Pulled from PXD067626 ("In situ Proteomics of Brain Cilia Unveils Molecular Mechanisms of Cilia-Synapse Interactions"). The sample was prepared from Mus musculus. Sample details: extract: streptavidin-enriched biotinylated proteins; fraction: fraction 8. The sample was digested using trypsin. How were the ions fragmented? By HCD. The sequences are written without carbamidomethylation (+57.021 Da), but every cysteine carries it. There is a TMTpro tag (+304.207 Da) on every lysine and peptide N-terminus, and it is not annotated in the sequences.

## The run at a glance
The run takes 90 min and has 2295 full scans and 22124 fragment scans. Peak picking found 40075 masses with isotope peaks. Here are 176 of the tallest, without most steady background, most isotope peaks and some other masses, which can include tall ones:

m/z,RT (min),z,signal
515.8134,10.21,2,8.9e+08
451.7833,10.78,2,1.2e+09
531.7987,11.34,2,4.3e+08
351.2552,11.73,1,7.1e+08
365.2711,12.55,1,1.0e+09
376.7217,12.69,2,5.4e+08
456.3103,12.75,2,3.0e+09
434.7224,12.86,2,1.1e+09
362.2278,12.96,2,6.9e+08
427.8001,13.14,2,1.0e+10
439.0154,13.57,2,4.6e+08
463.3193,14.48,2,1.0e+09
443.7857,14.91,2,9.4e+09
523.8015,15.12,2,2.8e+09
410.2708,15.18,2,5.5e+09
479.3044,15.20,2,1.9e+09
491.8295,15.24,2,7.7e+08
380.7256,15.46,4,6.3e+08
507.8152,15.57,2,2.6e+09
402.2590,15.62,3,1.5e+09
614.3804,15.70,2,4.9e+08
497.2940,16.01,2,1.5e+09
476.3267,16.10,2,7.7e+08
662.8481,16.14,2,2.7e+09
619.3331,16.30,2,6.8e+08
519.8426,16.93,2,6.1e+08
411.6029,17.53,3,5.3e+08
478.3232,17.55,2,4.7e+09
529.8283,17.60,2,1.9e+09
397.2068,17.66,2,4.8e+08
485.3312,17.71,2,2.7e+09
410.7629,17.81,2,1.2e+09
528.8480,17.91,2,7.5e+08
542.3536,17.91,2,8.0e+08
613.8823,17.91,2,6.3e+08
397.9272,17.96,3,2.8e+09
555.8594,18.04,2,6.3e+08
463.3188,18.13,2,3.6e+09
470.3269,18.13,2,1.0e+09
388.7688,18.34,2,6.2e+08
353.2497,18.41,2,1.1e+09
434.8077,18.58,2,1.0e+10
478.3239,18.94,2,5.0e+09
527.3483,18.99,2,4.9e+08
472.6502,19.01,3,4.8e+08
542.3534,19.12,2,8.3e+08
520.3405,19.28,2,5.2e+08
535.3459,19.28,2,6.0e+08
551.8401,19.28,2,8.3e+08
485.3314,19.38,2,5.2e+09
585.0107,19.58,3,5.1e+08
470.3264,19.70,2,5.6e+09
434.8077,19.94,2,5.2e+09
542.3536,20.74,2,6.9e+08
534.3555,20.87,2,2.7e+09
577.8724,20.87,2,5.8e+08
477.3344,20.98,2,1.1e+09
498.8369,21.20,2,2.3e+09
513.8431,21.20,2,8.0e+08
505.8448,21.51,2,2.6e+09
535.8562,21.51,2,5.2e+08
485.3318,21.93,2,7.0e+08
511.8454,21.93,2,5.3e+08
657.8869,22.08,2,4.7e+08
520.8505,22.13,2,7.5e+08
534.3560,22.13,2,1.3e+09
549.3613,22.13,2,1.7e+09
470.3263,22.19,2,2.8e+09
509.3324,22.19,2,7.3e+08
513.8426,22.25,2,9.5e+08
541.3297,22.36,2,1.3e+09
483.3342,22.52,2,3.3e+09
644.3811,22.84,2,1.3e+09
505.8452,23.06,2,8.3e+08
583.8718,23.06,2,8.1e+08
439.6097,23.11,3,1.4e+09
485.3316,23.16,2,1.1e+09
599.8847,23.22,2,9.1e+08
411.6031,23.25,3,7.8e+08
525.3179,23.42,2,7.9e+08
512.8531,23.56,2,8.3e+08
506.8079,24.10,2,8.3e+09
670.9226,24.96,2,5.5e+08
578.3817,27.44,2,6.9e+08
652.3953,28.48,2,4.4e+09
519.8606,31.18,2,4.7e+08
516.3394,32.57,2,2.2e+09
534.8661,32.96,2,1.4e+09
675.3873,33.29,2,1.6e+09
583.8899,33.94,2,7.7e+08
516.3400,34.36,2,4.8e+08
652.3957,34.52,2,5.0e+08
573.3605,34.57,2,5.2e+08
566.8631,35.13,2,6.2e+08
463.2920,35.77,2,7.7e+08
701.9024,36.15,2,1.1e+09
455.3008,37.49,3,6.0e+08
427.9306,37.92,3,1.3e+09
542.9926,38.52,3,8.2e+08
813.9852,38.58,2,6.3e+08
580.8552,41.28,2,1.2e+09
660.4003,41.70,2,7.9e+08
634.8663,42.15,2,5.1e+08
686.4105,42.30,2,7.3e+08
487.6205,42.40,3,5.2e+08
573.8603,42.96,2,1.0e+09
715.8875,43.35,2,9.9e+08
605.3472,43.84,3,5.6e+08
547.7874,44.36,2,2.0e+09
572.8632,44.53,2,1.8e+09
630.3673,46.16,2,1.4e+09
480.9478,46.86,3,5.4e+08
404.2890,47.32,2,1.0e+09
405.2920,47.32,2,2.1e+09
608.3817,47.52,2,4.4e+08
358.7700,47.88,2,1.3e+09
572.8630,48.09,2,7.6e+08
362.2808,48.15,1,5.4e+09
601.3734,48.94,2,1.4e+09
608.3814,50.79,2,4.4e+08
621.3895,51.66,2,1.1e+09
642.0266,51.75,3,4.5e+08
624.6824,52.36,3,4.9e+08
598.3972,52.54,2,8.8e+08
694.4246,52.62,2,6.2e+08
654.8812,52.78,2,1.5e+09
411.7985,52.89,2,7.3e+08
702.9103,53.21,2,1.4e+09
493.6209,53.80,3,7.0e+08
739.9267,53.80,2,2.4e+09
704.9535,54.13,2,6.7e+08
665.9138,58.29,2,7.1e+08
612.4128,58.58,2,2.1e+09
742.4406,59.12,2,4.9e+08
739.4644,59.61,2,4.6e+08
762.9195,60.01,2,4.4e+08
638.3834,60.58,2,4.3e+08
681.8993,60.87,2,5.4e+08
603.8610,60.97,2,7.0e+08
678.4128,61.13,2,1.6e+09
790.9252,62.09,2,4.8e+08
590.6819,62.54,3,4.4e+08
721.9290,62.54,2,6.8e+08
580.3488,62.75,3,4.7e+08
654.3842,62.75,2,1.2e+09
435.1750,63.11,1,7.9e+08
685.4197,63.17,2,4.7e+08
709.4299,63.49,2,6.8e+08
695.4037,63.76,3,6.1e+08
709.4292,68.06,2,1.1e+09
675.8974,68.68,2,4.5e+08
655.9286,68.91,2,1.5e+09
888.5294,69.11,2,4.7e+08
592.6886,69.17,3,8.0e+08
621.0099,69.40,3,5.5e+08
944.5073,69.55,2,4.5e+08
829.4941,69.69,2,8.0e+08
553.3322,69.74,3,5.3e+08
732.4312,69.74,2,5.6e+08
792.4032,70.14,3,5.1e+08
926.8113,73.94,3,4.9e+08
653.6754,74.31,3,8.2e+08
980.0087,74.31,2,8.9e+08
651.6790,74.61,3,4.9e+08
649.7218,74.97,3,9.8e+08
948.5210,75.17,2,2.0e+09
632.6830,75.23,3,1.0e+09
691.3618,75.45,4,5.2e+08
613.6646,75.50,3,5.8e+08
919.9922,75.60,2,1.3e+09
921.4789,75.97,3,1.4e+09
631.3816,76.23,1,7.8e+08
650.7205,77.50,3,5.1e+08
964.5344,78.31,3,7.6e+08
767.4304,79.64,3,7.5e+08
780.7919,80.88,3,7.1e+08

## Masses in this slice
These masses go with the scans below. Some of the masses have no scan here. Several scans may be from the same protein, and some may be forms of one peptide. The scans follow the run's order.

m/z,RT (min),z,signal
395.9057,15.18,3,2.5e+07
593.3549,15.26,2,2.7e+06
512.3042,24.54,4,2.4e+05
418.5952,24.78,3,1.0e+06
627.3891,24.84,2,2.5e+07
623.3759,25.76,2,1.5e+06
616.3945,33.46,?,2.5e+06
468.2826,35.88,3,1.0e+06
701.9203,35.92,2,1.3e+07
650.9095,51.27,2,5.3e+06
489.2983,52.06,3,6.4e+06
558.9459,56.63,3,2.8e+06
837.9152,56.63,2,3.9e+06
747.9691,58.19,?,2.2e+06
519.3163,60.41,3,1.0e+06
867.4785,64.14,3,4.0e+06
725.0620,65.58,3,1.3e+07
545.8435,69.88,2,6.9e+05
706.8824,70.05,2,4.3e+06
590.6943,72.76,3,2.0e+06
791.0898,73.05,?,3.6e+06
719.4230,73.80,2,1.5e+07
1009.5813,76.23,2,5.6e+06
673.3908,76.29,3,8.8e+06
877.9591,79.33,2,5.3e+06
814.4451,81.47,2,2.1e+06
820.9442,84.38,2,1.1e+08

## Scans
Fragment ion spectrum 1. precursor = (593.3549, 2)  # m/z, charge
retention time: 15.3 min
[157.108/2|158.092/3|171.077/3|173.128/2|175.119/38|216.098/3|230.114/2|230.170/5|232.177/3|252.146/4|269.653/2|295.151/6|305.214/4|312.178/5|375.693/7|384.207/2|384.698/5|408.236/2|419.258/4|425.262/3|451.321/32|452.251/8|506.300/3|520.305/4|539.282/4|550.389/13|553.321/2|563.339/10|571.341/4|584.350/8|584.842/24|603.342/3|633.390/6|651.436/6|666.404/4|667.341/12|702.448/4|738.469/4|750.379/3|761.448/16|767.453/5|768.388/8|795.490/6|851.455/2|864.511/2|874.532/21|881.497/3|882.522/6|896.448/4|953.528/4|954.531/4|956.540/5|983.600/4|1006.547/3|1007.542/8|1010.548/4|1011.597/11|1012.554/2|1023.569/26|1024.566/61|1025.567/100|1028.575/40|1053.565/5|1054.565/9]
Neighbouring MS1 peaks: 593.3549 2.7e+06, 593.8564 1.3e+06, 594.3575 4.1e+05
Ions assigned:
175.119,y1 +R
312.178,y2 +H
425.262,y3 +L
553.321,y4 +Q
666.404,y5 +L
767.453,y6 +T
419.258,b1 +N
520.305,b2 +T
633.390,b3 +L
761.448,b4 +Q
874.532,b5 +L
1011.597,b6 +H
506.300,b6++
157.108,y1-H2O
158.092,y1-NH3
295.151,y2-NH3
408.236,y3-NH3
983.600,a6
584.350,precursor-H2O++
584.842,precursor-NH3++
305.214,cleaved tag
Assignment: NTLQLHR - very strong, 99%

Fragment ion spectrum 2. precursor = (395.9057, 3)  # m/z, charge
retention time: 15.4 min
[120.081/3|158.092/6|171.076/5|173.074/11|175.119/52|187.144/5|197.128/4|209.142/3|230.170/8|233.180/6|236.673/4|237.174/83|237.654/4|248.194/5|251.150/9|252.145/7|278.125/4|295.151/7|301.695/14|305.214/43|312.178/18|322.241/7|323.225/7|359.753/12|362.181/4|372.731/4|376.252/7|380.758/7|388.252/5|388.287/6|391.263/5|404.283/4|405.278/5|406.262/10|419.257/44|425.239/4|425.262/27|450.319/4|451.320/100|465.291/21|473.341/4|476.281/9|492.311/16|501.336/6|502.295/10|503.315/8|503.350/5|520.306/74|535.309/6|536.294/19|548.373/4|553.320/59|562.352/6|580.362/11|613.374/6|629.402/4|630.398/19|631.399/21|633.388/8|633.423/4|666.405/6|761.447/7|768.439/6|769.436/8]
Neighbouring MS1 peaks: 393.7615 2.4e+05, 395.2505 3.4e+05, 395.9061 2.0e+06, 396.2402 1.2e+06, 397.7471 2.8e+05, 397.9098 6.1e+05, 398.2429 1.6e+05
The same neutral mass as scan 1, at another charge and at about the same time. Recurring here: that scan's b2, b3, b4, y1, y2, y3, y4 and y5.
Ions assigned:
175.119,y1 +R
312.178,y2 +H
425.262,y3 +L
553.320,y4 +Q
666.405,y5 +L
419.257,b1 +N
520.306,b2 +T
633.388,b3 +L
761.447,b4 +Q
158.092,y1-NH3
295.151,y2-NH3
535.309,y4-H2O
536.294,y4-NH3
502.295,b2-H2O
391.263,a1
492.311,a2
305.214,cleaved tag
Assignment: NTLQLHR - very strong, 98%

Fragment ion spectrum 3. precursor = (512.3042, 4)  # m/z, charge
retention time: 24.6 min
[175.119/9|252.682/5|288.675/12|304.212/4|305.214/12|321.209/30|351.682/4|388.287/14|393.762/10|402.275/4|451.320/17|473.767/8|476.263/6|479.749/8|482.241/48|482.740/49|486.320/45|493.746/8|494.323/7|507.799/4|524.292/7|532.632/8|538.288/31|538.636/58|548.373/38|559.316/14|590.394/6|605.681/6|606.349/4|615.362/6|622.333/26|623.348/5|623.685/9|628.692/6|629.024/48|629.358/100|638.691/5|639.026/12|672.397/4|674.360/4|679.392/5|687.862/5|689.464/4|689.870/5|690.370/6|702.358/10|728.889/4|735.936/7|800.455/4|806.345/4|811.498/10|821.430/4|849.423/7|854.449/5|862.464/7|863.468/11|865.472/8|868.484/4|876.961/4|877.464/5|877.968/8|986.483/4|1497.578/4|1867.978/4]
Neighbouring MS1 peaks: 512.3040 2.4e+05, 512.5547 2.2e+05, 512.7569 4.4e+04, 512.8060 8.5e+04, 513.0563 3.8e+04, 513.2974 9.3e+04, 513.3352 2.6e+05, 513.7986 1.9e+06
Ions assigned:
451.320,y1 +K
304.212,y2++ +R
402.275,y4++ +PV
486.320,y6++ +PA
615.362,y8++ +EE
679.392,y9++ +Q
735.936,y10++ +L
288.675,b2++ +RD
473.767,b5++ +LQE
538.288,b6++ +E
622.333,b8++ +PA
532.632,b11+++ +PVR
590.394,y2-NH3
689.464,y3-NH3
393.762,y4-NH3++
559.316,b2-NH3
672.397,b3-NH3
800.455,b4-NH3
507.799,precursor-H2O++++
305.214,cleaved tag
Assignment: RDLQEEPAPVRK - very strong, 99%

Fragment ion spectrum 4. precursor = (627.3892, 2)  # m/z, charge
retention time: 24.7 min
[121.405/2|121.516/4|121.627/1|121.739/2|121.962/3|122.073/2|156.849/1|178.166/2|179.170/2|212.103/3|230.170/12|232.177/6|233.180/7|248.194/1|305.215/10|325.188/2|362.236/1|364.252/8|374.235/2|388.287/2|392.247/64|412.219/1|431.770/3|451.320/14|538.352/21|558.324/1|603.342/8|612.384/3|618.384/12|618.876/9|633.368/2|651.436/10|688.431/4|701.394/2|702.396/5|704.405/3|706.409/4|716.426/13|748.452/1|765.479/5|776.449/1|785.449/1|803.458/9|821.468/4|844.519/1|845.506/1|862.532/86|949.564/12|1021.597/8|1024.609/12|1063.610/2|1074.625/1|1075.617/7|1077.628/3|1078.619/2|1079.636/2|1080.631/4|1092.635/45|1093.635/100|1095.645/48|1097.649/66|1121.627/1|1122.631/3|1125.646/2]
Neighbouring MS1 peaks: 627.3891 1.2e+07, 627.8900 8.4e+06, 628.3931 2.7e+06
Ions assigned:
451.320,y1 +K
538.352,y2 +S
651.436,y3 +L
765.479,y5 +GG
862.532,y6 +P
431.770,y6++
392.247,b1 +S
603.342,b4 +PGG
716.426,b5 +L
803.458,b6 +S
748.452,y5-NH3
374.235,y5-H2O++
844.519,y6-H2O
845.506,y6-NH3
785.449,b6-H2O
364.252,a1
688.431,a5
618.384,precursor-H2O++
618.876,precursor-NH3++
212.103,int(PGG)
325.188,int(PGGL)
412.219,int(PGGLS)
305.215,cleaved tag
Assignment: SPGGLSK - very strong, 98%

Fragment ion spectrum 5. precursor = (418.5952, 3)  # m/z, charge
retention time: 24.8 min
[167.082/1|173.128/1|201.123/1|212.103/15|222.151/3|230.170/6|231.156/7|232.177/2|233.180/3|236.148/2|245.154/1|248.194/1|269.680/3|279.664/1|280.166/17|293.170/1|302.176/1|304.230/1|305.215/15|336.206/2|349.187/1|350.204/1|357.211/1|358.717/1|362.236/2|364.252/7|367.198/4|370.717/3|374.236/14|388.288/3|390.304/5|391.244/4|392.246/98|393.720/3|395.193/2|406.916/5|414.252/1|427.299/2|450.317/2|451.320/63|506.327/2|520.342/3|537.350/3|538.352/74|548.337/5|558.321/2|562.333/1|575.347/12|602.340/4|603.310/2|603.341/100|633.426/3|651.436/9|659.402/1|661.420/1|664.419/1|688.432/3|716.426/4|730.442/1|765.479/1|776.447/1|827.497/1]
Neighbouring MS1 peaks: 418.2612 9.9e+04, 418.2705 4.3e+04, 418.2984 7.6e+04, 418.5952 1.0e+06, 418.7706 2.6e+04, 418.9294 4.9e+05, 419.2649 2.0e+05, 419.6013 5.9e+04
The same neutral mass as scan 4, at another charge and at about the same time. Recurring here: that scan's b1, b4, b5, y1, y2, y3 and y5.
Ions assigned:
451.320,y1 +K
538.352,y2 +S
269.680,y2++
651.436,y3 +L
765.479,y5 +GG
392.246,b1 +S
603.341,b4 +PGG
716.426,b5 +L
520.342,y2-H2O
633.426,y3-H2O
374.236,y5-H2O++
364.252,a1
575.347,a4
688.432,a5
173.128,int(LS-CO)
201.123,int(LS)
212.103,int(PGG)
305.215,cleaved tag
Assignment: SPGGLSK - very strong, 98%

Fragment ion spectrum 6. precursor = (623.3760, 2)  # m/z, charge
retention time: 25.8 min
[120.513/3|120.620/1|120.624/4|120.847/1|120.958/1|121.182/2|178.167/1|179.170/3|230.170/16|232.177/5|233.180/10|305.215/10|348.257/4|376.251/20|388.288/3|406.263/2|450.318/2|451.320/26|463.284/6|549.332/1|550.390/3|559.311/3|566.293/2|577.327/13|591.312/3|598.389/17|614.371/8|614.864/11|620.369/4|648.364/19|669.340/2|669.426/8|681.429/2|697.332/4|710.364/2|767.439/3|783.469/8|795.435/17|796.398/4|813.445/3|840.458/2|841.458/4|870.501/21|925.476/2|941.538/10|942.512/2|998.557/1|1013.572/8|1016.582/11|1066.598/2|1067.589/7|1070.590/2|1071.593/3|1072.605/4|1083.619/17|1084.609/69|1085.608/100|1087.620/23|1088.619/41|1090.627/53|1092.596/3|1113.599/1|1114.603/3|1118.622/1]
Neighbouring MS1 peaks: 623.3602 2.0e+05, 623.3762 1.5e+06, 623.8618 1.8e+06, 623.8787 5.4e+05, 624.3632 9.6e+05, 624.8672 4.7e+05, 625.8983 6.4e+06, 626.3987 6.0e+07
Ions assigned:
451.320,y1 +K
598.389,y2 +F
669.426,y3 +A
783.469,y5 +GG
406.263,b1 +T
463.284,b2 +G
577.327,b4 +GG
648.364,b5 +A
795.435,b6 +F
559.311,b4-H2O
549.332,a4
620.369,a5
767.439,a6
614.371,precursor-H2O++
614.864,precursor-NH3++
305.215,cleaved tag
Assignment: TGGGAFK - strong, 95%

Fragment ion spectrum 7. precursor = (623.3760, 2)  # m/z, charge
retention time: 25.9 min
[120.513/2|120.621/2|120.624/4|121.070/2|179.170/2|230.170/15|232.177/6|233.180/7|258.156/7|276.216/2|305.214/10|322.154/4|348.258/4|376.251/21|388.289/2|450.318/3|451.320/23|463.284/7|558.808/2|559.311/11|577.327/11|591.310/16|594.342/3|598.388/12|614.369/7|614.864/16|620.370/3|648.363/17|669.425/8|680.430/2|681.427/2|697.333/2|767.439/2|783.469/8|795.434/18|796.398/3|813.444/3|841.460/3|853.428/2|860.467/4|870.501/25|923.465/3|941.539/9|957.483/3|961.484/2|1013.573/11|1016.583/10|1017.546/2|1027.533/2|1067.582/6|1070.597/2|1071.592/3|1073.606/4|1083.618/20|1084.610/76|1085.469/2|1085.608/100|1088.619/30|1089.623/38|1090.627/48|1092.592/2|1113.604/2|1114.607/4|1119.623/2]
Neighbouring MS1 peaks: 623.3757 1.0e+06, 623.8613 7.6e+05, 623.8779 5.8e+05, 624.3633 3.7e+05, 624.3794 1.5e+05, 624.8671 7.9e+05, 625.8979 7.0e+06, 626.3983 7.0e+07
The same precursor as scan 6 and at about the same time. Recurring here: scan 6's b2, b4, b5, b6, y1, y2, y3 and y5.
Ions assigned:
451.320,y1 +K
598.388,y2 +F
669.425,y3 +A
783.469,y5 +GG
463.284,b2 +TG
577.327,b4 +GG
648.363,b5 +A
795.434,b6 +F
559.311,b4-H2O
620.370,a5
767.439,a6
614.369,precursor-H2O++
614.864,precursor-NH3++
305.214,cleaved tag
Assignment: TGGGAFK - strong, 85%

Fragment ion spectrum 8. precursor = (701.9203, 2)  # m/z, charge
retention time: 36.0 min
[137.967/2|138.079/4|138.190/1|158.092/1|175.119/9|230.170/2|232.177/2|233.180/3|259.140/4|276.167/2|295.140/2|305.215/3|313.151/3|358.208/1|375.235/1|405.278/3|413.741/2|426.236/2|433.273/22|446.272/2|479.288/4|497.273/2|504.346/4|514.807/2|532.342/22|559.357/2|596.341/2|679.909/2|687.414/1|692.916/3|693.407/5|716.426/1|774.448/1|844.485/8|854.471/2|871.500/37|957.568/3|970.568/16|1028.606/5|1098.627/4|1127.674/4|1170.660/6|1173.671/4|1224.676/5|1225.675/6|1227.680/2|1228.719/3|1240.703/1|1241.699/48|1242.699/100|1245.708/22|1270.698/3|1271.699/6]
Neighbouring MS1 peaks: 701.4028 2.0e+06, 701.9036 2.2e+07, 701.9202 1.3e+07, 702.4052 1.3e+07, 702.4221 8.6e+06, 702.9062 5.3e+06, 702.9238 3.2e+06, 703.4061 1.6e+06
Ions assigned:
175.119,y1 +R
276.167,y2 +T
375.235,y3 +V
446.272,y4 +A
559.357,y5 +I
687.414,y6 +Q
774.448,y7 +S
871.500,y8 +P
970.568,y9 +V
433.273,b1 +Q
532.342,b2 +V
716.426,b4 +PS
844.485,b5 +Q
957.568,b6 +I
1028.606,b7 +A
1127.674,b8 +V
1228.719,b9 +T
158.092,y1-NH3
259.140,y2-NH3
358.208,y3-NH3
854.471,y8-NH3
405.278,a1
504.346,a2
692.916,precursor-H2O++
693.407,precursor-NH3++
295.140,int(PSQ-H2O)
313.151,int(PSQ)
426.236,int(PSQI)
497.273,int(PSQIA)
596.341,int(PSQIAV)
305.215,cleaved tag
Assignment: QVPSQIAVTR - very strong, 99%

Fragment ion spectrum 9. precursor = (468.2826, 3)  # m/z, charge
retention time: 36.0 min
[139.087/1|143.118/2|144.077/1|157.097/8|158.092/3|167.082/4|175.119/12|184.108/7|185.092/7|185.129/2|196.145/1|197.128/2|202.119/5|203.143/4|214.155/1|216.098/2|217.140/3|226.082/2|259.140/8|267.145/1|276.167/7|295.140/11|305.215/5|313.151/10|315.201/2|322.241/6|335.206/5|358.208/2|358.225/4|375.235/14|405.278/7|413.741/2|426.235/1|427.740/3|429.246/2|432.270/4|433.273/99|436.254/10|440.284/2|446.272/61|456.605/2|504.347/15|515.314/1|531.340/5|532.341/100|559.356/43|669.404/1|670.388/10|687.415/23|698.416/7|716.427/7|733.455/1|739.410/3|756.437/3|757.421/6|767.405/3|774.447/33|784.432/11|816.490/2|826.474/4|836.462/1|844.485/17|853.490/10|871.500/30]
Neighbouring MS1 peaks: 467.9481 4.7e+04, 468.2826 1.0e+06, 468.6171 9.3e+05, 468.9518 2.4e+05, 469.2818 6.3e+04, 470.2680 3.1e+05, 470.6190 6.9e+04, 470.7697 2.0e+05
Same neutral mass as scan 8, at another charge and at about the same time. Recurring here: that scan's y1, y2, y3, y4, y5, y6, y7 and y8.
Ions assigned:
175.119,y1 +R
276.167,y2 +T
375.235,y3 +V
446.272,y4 +A
559.356,y5 +I
687.415,y6 +Q
774.447,y7 +S
871.500,y8 +P
436.254,y8++
433.273,b1 +Q
532.341,b2 +V
716.427,b4 +PS
844.485,b5 +Q
158.092,y1-NH3
259.140,y2-NH3
358.208,y3-NH3
429.246,y4-NH3
669.404,y6-H2O
670.388,y6-NH3
335.206,y6-H2O++
756.437,y7-H2O
757.421,y7-NH3
853.490,y8-H2O
427.740,y8-NH3++
515.314,b2-NH3
698.416,b4-H2O
826.474,b5-H2O
405.278,a1
504.347,a2
816.490,a5
157.097,int(PS-CO)
167.082,int(PS-H2O)
185.092,int(PS)
185.129,int(IA)
197.128,int(VP)
216.098,int(SQ)
295.140,int(PSQ-H2O)
313.151,int(PSQ)
426.235,int(PSQI)
305.215,cleaved tag
Assignment: QVPSQIAVTR - very strong, 99%

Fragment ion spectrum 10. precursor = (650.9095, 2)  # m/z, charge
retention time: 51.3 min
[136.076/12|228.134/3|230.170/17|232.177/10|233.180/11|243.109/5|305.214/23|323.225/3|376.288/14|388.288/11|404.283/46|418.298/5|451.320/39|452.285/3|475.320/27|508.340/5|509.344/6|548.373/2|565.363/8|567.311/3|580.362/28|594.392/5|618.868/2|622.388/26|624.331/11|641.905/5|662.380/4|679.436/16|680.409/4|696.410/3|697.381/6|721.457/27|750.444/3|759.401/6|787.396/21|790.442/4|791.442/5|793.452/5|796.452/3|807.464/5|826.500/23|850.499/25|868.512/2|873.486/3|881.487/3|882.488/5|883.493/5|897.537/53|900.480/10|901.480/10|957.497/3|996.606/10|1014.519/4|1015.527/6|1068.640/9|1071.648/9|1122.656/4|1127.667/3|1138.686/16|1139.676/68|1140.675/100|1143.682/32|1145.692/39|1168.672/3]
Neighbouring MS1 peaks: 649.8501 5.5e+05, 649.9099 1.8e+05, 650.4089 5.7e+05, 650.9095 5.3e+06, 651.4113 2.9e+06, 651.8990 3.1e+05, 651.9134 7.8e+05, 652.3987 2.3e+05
Ions assigned: -
Assignment: unknown

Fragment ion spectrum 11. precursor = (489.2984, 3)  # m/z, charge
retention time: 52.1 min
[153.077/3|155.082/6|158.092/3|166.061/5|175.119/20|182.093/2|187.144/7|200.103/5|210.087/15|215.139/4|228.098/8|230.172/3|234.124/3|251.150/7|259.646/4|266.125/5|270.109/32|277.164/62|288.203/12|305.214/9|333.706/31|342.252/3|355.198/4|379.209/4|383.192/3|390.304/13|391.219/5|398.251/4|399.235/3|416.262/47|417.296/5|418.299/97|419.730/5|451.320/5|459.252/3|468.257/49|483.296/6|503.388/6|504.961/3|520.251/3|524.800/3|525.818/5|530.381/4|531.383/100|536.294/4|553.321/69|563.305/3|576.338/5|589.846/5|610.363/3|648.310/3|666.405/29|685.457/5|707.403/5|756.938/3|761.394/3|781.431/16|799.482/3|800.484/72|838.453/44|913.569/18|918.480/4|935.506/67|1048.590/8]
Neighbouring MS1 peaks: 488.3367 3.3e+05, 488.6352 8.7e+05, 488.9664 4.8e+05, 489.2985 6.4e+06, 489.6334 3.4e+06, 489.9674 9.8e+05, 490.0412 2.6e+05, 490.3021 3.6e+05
Ions assigned:
175.119,y1 +R
288.203,y2 +I
416.262,y3 +Q
553.321,y4 +H
277.164,y4++
666.405,y5 +I
333.706,y5++
781.431,y6 +D
391.219,y6++
838.453,y7 +G
419.730,y7++
935.506,y8 +P
468.257,y8++
1048.590,y9 +L
524.800,y9++
418.299,b1 +L
531.383,b2 +L
685.457,b4 +PG
800.484,b5 +D
913.569,b6 +I
525.818,b7++ +H
589.846,b8++ +Q
158.092,y1-NH3
398.251,y3-H2O
399.235,y3-NH3
536.294,y4-NH3
918.480,y8-NH3
459.252,y8-H2O++
390.304,a1
503.388,a2
483.296,precursor-H2O+++
155.082,int(PG)
251.150,int(IH)
266.125,int(HQ)
270.109,int(PGD)
379.209,int(IHQ)
383.192,int(LPGD)
520.251,int(PGDIH)
648.310,int(PGDIHQ)
305.214,cleaved tag
Assignment: LLPGDIHQIR - very strong, 99%

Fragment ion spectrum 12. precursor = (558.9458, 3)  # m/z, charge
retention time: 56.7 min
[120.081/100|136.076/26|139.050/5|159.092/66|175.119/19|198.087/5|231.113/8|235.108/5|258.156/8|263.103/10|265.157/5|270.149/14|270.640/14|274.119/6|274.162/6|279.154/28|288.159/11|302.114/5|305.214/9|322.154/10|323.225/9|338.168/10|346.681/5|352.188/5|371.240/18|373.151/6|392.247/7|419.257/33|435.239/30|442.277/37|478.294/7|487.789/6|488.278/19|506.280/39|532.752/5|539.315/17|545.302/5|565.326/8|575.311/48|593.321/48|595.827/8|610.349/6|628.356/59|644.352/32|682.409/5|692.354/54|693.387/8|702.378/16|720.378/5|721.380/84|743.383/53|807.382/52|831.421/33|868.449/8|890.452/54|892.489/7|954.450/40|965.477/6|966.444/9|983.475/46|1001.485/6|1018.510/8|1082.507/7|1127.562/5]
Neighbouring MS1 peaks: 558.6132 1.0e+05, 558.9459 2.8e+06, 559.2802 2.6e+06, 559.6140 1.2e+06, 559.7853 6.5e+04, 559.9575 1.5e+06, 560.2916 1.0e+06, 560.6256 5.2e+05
Ions assigned:
175.119,y1 +R
322.154,y2 +M[+15.9949]
435.239,y3 +L
692.354,y5 +WA
346.681,y5++
807.382,y6 +D
954.450,y7 +F
1082.507,y8 +Q
419.257,b1 +N
593.321,b3 +SS
721.380,b4 +Q
868.449,b5 +F
983.475,b6 +D
258.156,y2-CH4SO
371.240,y3-CH4SO
442.277,y4-CH4SO
628.356,y5-CH4SO
338.168,y5-NH3++
743.383,y6-CH4SO
890.452,y7-CH4SO
1018.510,y8-CH4SO
532.752,y8-H2O++
488.278,b2-H2O
575.311,b3-H2O
966.444,b6-NH3
478.294,a2
565.326,a3
693.387,a4
235.108,int(FD-CO)
263.103,int(FD)
274.119,int(DW-CO)
302.114,int(DW)
373.151,int(DWA)
120.081,imm(F)
159.092,imm(W)
305.214,cleaved tag
Assignment: NSSQFDWALM[+15.9949]R - very strong, 99%

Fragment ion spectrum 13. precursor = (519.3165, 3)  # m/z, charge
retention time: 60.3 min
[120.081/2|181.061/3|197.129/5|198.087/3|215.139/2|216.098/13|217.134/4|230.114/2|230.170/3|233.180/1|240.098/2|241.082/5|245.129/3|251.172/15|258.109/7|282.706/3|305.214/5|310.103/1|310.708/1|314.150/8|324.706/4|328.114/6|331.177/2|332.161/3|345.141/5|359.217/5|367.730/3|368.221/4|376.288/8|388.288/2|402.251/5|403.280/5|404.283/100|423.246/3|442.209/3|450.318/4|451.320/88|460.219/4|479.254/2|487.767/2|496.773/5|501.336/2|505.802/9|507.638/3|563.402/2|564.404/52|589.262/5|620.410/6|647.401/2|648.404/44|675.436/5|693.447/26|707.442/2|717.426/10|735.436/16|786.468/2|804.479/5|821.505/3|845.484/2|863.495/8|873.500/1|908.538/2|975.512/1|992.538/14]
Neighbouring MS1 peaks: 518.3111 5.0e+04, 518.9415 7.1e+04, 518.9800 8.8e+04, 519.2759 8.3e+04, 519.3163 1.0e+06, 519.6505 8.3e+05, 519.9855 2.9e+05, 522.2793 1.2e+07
Ions assigned:
451.320,y1 +K
564.404,y2 +I
282.706,y2++
693.447,y3 +E
821.505,y4 +Q
908.538,y5 +S
404.283,b1 +V
501.336,b2 +P
648.404,b3 +F
735.436,b4 +S
863.495,b5 +Q
992.538,b6 +E
675.436,y3-H2O
804.479,y4-NH3
402.251,y4-H2O++
717.426,b4-H2O
845.484,b5-H2O
975.512,b6-NH3
376.288,a1
620.410,a3
707.442,a4
198.087,int(SQ-H2O)
216.098,int(SQ)
217.134,int(PF-CO)
230.114,int(QE-CO)
240.098,int(QE-H2O)
245.129,int(PF)
258.109,int(QE)
314.150,int(PFS-H2O)
332.161,int(PFS)
345.141,int(SQE)
460.219,int(PFSQ)
589.262,int(PFSQE)
120.081,imm(F)
305.214,cleaved tag
Assignment: VPFSQEIK - very strong, 99%

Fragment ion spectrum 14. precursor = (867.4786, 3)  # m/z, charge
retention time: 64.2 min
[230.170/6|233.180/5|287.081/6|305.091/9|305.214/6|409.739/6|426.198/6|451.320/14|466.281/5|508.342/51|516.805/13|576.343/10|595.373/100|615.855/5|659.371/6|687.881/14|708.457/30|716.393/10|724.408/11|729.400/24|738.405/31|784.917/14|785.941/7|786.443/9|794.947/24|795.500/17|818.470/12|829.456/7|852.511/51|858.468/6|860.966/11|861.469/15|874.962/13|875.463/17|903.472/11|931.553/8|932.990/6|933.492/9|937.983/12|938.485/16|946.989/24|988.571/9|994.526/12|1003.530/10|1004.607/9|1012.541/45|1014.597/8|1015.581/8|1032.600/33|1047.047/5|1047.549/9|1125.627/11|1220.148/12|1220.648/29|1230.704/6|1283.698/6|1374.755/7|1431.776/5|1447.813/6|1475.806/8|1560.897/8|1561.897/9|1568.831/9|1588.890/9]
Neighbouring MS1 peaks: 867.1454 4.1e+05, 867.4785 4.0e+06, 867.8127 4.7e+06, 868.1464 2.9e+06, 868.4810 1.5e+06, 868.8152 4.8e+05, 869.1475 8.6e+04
Ions assigned:
451.320,y1 +K
508.342,y2 +G
595.373,y3 +S
708.457,y4 +L
852.511,y6 +GS
1012.541,y7 +C
1125.627,y8 +L
1283.698,y10 +GT
1568.831,y13 +PTS
784.917,y13++
576.343,b2 +RD
818.470,b4 +LE
409.739,b4++
931.553,b5 +L
466.281,b5++
1032.600,b6 +T
516.805,b6++
1230.704,b8 +PT
615.855,b8++
659.371,b9++ +S
1374.755,b10 +G
687.881,b10++
1475.806,b11 +T
738.405,b11++
1588.890,b12 +L
794.947,b12++
874.962,b13++ +C
903.472,b14++ +G
946.989,b15++ +S
1003.530,b16++ +L
1047.047,b17++ +S
994.526,y7-H2O
1014.597,b6-H2O
1015.581,b6-NH3
729.400,b11-H2O++
785.941,b12-H2O++
937.983,b15-H2O++
1004.607,a6
1447.813,a11
1560.897,a12
861.469,precursor-H2O+++
287.081,int(CGS-H2O)
305.091,int(CGS)
305.214,cleaved tag
786.443,b12-H2O++ M+1
875.463,b13++ M+1
938.485,b15-H2O++ M+1
1047.549,b17++ M+1
1561.897,a12 M+1
Assignment: RDLELTPTSGTLCGSLSGK - very strong, 99%

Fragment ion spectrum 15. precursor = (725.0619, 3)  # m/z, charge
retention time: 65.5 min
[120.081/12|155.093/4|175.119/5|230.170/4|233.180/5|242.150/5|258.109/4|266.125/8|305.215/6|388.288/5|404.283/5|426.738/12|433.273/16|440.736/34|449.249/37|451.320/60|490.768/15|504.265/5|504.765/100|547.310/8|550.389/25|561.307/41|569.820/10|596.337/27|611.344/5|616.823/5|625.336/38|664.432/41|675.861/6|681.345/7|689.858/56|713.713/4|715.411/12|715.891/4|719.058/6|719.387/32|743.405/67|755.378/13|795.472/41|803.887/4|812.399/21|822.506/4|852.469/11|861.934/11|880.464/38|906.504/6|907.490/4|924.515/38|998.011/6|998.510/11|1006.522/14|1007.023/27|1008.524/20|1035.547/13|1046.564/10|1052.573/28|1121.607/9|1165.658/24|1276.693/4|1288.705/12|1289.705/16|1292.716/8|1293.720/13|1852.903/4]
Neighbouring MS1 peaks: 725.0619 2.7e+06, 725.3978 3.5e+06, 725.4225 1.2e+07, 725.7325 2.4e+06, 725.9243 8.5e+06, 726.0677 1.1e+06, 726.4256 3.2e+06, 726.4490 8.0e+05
Ions assigned:
451.320,y1 +K
550.389,y2 +V
664.432,y3 +N
795.472,y4 +M
924.515,y5 +E
1052.573,y6 +Q
1165.658,y7 +L
1293.720,y8 +Q
715.891,y9++ +H
433.273,b1 +Q
596.337,b2 +Y
743.405,b3 +F
880.464,b4 +H
440.736,b4++
1008.524,b5 +Q
504.765,b5++
1121.607,b6 +L
561.307,b6++
625.336,b7++ +Q
689.858,b8++ +E
755.378,b9++ +M
812.399,b10++ +N
861.934,b11++ +V
906.504,y5-H2O
907.490,y5-NH3
1035.547,y6-NH3
1276.693,y8-NH3
616.823,b7-NH3++
681.345,b8-NH3++
803.887,b10-NH3++
715.411,a3
852.469,a4
719.058,precursor-H2O+++
719.387,precursor-NH3+++
242.150,int(QL)
258.109,int(QE)
266.125,int(HQ)
120.081,imm(F)
305.215,cleaved tag
Assignment: QYFHQLQEMNVK - very strong, 99%

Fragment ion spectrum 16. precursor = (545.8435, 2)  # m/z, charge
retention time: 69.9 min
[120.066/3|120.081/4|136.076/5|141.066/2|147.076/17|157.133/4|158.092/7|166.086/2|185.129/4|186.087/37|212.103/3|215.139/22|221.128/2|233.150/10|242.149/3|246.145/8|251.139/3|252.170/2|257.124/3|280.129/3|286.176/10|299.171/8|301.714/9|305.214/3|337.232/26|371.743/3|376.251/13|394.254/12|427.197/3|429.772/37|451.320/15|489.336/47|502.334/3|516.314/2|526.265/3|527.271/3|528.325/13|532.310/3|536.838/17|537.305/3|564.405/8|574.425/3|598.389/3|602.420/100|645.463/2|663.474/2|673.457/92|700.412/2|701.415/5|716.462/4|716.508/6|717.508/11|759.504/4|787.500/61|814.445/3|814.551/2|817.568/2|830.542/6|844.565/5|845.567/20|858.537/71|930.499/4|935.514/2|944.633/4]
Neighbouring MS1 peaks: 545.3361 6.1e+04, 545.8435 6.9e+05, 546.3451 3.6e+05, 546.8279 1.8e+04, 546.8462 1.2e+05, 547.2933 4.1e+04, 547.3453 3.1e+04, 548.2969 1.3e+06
Ions assigned:
120.066,y1 +T
233.150,y2 +L
376.251,b1 +A
489.336,b2 +L
602.420,b3 +L
673.457,b4 +A
787.500,b5 +N
858.537,b6 +A
215.139,y2-H2O
286.176,y3-H2O
574.425,a3
645.463,a4
759.504,a5
830.542,a6
536.838,precursor-H2O++
157.133,int(LA-CO)
158.092,int(AN-CO)
185.129,int(LA)
186.087,int(AN)
257.124,int(ANA)
299.171,int(LAN)
305.214,cleaved tag
Assignment: ALLANALT - very strong, 99%

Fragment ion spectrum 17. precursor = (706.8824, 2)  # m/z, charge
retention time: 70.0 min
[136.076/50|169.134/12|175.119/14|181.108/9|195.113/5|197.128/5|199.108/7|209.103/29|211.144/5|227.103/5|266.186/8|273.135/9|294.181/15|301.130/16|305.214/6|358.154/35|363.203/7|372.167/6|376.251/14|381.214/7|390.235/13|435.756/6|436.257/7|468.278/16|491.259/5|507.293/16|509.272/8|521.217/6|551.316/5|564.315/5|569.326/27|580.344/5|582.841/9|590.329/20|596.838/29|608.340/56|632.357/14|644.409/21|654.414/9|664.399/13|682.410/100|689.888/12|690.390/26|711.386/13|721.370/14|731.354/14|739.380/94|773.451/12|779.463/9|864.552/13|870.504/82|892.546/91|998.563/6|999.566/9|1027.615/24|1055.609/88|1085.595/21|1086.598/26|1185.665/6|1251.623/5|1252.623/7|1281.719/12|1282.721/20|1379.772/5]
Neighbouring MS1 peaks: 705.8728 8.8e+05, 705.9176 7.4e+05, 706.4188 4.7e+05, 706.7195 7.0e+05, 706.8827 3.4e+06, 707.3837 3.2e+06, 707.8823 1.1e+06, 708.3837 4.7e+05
Ions assigned:
358.154,y3 +HAM
521.217,y4 +Y
731.354,y6 +PL
468.278,b1 +Y
569.326,b2 +T
682.410,b3 +L
779.463,b4 +P
892.546,b5 +L
1055.609,b6 +Y
596.838,b7++ +H
632.357,b8++ +A
551.316,b2-H2O
664.399,b3-H2O
654.414,a3
864.552,a5
1027.615,a6
181.108,int(HA-CO)
209.103,int(HA)
211.144,int(LP)
273.135,int(YH-CO)
301.130,int(YH)
372.167,int(YHA)
136.076,imm(Y)
305.214,cleaved tag
Assignment: YTLPLYHAM - very strong, 99%

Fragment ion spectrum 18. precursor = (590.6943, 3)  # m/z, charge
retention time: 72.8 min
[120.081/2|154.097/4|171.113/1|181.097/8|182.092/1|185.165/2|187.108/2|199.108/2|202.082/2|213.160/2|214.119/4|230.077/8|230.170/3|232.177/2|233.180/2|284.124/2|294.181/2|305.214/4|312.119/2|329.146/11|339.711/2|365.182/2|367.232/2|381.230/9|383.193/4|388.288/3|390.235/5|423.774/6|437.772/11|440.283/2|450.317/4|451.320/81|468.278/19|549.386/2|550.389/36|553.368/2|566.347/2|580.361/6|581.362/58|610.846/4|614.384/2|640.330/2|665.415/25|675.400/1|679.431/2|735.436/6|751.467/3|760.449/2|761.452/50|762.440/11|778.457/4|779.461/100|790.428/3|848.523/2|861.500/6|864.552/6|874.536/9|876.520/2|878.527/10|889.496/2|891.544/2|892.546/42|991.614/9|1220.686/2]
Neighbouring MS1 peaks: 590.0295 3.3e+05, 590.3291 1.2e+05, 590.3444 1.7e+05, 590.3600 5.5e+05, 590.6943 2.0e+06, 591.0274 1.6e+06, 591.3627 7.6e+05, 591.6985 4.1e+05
Ions assigned:
451.320,y1 +K
550.389,y2 +V
665.415,y3 +D
390.235,y4++ +N
878.527,y5 +V
468.278,b1 +Y
581.362,b2 +L
779.461,b4 +PT
892.546,b5 +I
991.614,b6 +V
1220.686,b8 +ND
381.230,y4-H2O++
861.500,y5-NH3
761.452,b4-H2O
874.536,b5-H2O
440.283,a1
553.368,a2
751.467,a4
864.552,a5
171.113,int(PT-CO)
181.097,int(PT-H2O)
185.165,int(IV-CO)
199.108,int(PT)
202.082,int(ND-CO)
213.160,int(IV)
214.119,int(VN)
230.077,int(ND)
329.146,int(VND)
640.330,int(PTIVND)
305.214,cleaved tag
Assignment: YLPTIVNDVK - very strong, 99%

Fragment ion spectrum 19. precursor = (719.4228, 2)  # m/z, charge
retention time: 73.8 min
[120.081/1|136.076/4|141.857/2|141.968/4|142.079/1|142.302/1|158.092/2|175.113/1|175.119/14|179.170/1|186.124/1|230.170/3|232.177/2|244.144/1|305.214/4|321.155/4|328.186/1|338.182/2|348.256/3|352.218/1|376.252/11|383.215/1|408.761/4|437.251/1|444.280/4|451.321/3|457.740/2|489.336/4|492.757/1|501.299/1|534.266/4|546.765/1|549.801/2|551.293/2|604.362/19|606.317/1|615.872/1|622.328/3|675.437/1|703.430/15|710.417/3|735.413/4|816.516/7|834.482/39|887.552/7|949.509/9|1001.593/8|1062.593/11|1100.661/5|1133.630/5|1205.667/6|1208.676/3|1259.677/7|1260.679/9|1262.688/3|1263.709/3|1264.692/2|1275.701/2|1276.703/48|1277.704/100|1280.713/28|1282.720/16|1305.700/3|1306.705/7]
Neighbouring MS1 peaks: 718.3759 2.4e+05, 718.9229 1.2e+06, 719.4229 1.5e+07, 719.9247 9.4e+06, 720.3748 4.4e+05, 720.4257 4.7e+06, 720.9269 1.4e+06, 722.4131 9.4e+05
Ions assigned:
175.119,y1 +R
338.182,y2 +Y
437.251,y3 +V
551.293,y4 +N
622.328,y5 +A
735.413,y6 +L
834.482,y7 +V
949.509,y8 +D
1062.593,y9 +L
376.252,b1 +A
489.336,b2 +L
604.362,b3 +D
703.430,b4 +V
816.516,b5 +L
887.552,b6 +A
1001.593,b7 +N
1100.661,b8 +V
158.092,y1-NH3
321.155,y2-NH3
534.266,y4-NH3
348.256,a1
675.437,a4
710.417,precursor-H2O++
328.186,int(LDV)
136.076,imm(Y)
305.214,cleaved tag
Assignment: ALDVLANVYR - very strong, 99%

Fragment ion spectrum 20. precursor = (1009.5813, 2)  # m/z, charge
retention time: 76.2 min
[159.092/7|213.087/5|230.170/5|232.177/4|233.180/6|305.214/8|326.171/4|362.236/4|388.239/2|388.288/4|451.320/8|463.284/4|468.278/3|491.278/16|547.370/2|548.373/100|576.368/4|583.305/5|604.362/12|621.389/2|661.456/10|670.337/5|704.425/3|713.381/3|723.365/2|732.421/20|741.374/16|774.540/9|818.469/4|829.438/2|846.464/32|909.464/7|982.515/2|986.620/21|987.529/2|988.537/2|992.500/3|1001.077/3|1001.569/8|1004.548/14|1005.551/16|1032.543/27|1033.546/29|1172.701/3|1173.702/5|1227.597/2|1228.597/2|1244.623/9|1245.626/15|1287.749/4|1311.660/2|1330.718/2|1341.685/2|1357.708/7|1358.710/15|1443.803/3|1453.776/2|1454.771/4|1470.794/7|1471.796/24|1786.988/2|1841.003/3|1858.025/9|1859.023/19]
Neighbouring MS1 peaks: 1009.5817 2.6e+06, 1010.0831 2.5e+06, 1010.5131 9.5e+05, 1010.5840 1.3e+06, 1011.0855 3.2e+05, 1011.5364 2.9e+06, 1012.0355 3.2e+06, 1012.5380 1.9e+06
Ions assigned:
451.320,y1 +K
548.373,y2 +P
661.456,y3 +L
774.540,y4 +L
986.620,y6 +PD
1172.701,y7 +W
362.236,b1 +G
491.278,b2 +E
604.362,b3 +L
732.421,b4 +Q
846.464,b5 +N
1032.543,b6 +W
1244.623,b8 +PD
1357.708,b9 +L
1470.794,b10 +L
829.438,b5-NH3
1227.597,b8-NH3
1453.776,b10-NH3
463.284,a2
576.368,a3
704.425,a4
818.469,a5
1004.548,a6
1001.077,precursor-NH3++
213.087,int(PD)
326.171,int(PDL)
159.092,imm(W)
305.214,cleaved tag
1005.551,a6 M+1
1033.546,b6 M+1
1228.597,b8-NH3 M+1
Assignment: GELQNWPDLLPK - very strong, 99%

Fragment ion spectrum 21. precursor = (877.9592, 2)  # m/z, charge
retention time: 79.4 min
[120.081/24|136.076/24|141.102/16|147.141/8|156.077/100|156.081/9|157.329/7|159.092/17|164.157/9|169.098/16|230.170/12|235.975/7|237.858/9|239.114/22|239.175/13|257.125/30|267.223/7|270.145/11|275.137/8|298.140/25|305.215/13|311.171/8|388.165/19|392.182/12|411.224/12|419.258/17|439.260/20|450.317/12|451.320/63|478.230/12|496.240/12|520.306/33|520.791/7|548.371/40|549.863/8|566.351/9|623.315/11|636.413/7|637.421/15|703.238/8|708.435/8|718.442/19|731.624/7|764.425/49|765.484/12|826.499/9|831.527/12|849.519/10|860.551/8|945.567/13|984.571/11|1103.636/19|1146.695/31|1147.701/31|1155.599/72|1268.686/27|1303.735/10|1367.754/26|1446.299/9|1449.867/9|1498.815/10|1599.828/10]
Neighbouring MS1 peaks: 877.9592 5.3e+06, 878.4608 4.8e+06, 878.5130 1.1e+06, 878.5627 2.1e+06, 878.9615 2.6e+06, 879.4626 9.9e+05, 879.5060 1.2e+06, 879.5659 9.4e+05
Ions assigned:
156.077,y1 +H
257.125,y2 +T
388.165,y3 +M
419.258,b1 +N
520.306,b2 +T
764.425,b4 +PF
1155.599,b7 +LYD
1268.686,b8 +L
1367.754,b9 +V
1599.828,b11 +MT
239.114,y2-H2O
392.182,int(LYD)
120.081,imm(F)
136.076,imm(Y)
305.215,cleaved tag
Assignment: NTPFLYDLVMTH - very strong, 99%

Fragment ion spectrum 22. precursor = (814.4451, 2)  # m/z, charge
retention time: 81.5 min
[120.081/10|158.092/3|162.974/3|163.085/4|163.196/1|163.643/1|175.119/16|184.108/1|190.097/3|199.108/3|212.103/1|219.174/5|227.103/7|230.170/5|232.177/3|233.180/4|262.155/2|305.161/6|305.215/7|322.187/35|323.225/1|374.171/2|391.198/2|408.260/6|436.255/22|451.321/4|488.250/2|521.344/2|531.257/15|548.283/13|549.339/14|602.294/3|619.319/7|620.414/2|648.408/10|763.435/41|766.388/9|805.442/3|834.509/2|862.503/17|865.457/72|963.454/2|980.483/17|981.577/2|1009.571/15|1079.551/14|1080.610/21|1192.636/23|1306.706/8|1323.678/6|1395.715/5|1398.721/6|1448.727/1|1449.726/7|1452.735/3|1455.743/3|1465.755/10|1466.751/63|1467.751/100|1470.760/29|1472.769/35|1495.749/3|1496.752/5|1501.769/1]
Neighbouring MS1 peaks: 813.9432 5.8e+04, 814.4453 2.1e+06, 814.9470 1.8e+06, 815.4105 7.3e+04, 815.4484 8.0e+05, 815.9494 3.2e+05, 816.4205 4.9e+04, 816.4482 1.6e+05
Ions assigned:
175.119,y1 +R
322.187,y2 +F
548.283,y4 +PE
619.319,y5 +A
766.388,y6 +F
865.457,y7 +V
980.483,y8 +D
1079.551,y9 +V
1192.636,y10 +L
436.255,b1 +M
549.339,b2 +L
648.408,b3 +V
763.435,b4 +D
862.503,b5 +V
1009.571,b6 +F
1080.610,b7 +A
1306.706,b9 +PE
158.092,y1-NH3
305.161,y2-NH3
531.257,y4-NH3
602.294,y5-NH3
963.454,y8-NH3
408.260,a1
521.344,a2
620.414,a3
834.509,a5
981.577,a6
805.442,precursor-H2O++
199.108,int(PE-CO)
227.103,int(PE)
374.171,int(PEF)
120.081,imm(F)
305.215,cleaved tag
Assignment: MLVDVFAPEFR - very strong, 99%

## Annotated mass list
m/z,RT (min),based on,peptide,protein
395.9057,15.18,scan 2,NTLQLHR,Rpl15
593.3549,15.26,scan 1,NTLQLHR,Rpl15
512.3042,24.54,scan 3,RDLQEEPAPVRK,Lrpprc
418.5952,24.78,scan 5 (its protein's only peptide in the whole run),SPGGLSK,Vcpip1 (rests on one peptide)
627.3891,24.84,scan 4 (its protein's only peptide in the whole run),SPGGLSK,Vcpip1 (rests on one peptide)
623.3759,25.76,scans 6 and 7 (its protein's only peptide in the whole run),TGGGAFK,Pank1 (rests on one peptide)
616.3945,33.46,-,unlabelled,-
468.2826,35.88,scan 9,QVPSQIAVTR,Lrpprc
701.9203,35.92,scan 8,QVPSQIAVTR,Lrpprc
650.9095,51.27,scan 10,unlabelled,-
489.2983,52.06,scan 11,LLPGDIHQIR,Dock1
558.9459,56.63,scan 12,NSSQFDWALM[+15.9949]R,Lrpprc
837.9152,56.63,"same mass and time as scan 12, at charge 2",NSSQFDWALM[+15.9949]R,Lrpprc
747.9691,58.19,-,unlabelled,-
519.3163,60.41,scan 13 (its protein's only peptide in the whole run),VPFSQEIK,Pi4k2a (rests on one peptide)
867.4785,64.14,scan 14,RDLELTPTSGTLCGSLSGK,Mpp2
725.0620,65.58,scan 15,QYFHQLQEMNVK,Lrpprc
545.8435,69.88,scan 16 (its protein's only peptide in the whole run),ALLANALT,Tmem33 (rests on one peptide)
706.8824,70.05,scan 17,YTLPLYHAM,Rnpep
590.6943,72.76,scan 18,YLPTIVNDVK,Dock1
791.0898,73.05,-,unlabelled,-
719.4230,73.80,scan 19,ALDVLANVYR,Tnpo1
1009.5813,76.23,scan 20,GELQNWPDLLPK,Tnpo1
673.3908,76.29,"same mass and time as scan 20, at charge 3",GELQNWPDLLPK,Tnpo1
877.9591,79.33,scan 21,NTPFLYDLVMTH,Rbbp4 (or a close relative)
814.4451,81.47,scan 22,MLVDVFAPEFR,Washc4
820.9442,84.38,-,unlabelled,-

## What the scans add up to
- Scans 3, 8, 9, 12 and 15: 4 peptides of Leucine-rich PPR motif-containing protein, mitochondrial (Lrpprc, Q6PB66). These scans cover residues 66-88, 605-616 and 1134-1143 of its 1392 residues.
- Scans 11 and 18: 2 peptides of Dedicator of cytokinesis protein 1 (Dock1, Q8BUR4). These scans cover residues 387-396 and 800-809 of its 1865 residues.
- Scans 19 and 20: 2 peptides of Transportin-1 (Tnpo1, Q8BFY9). These scans cover residues 129-140 and 390-399 of its 898 residues.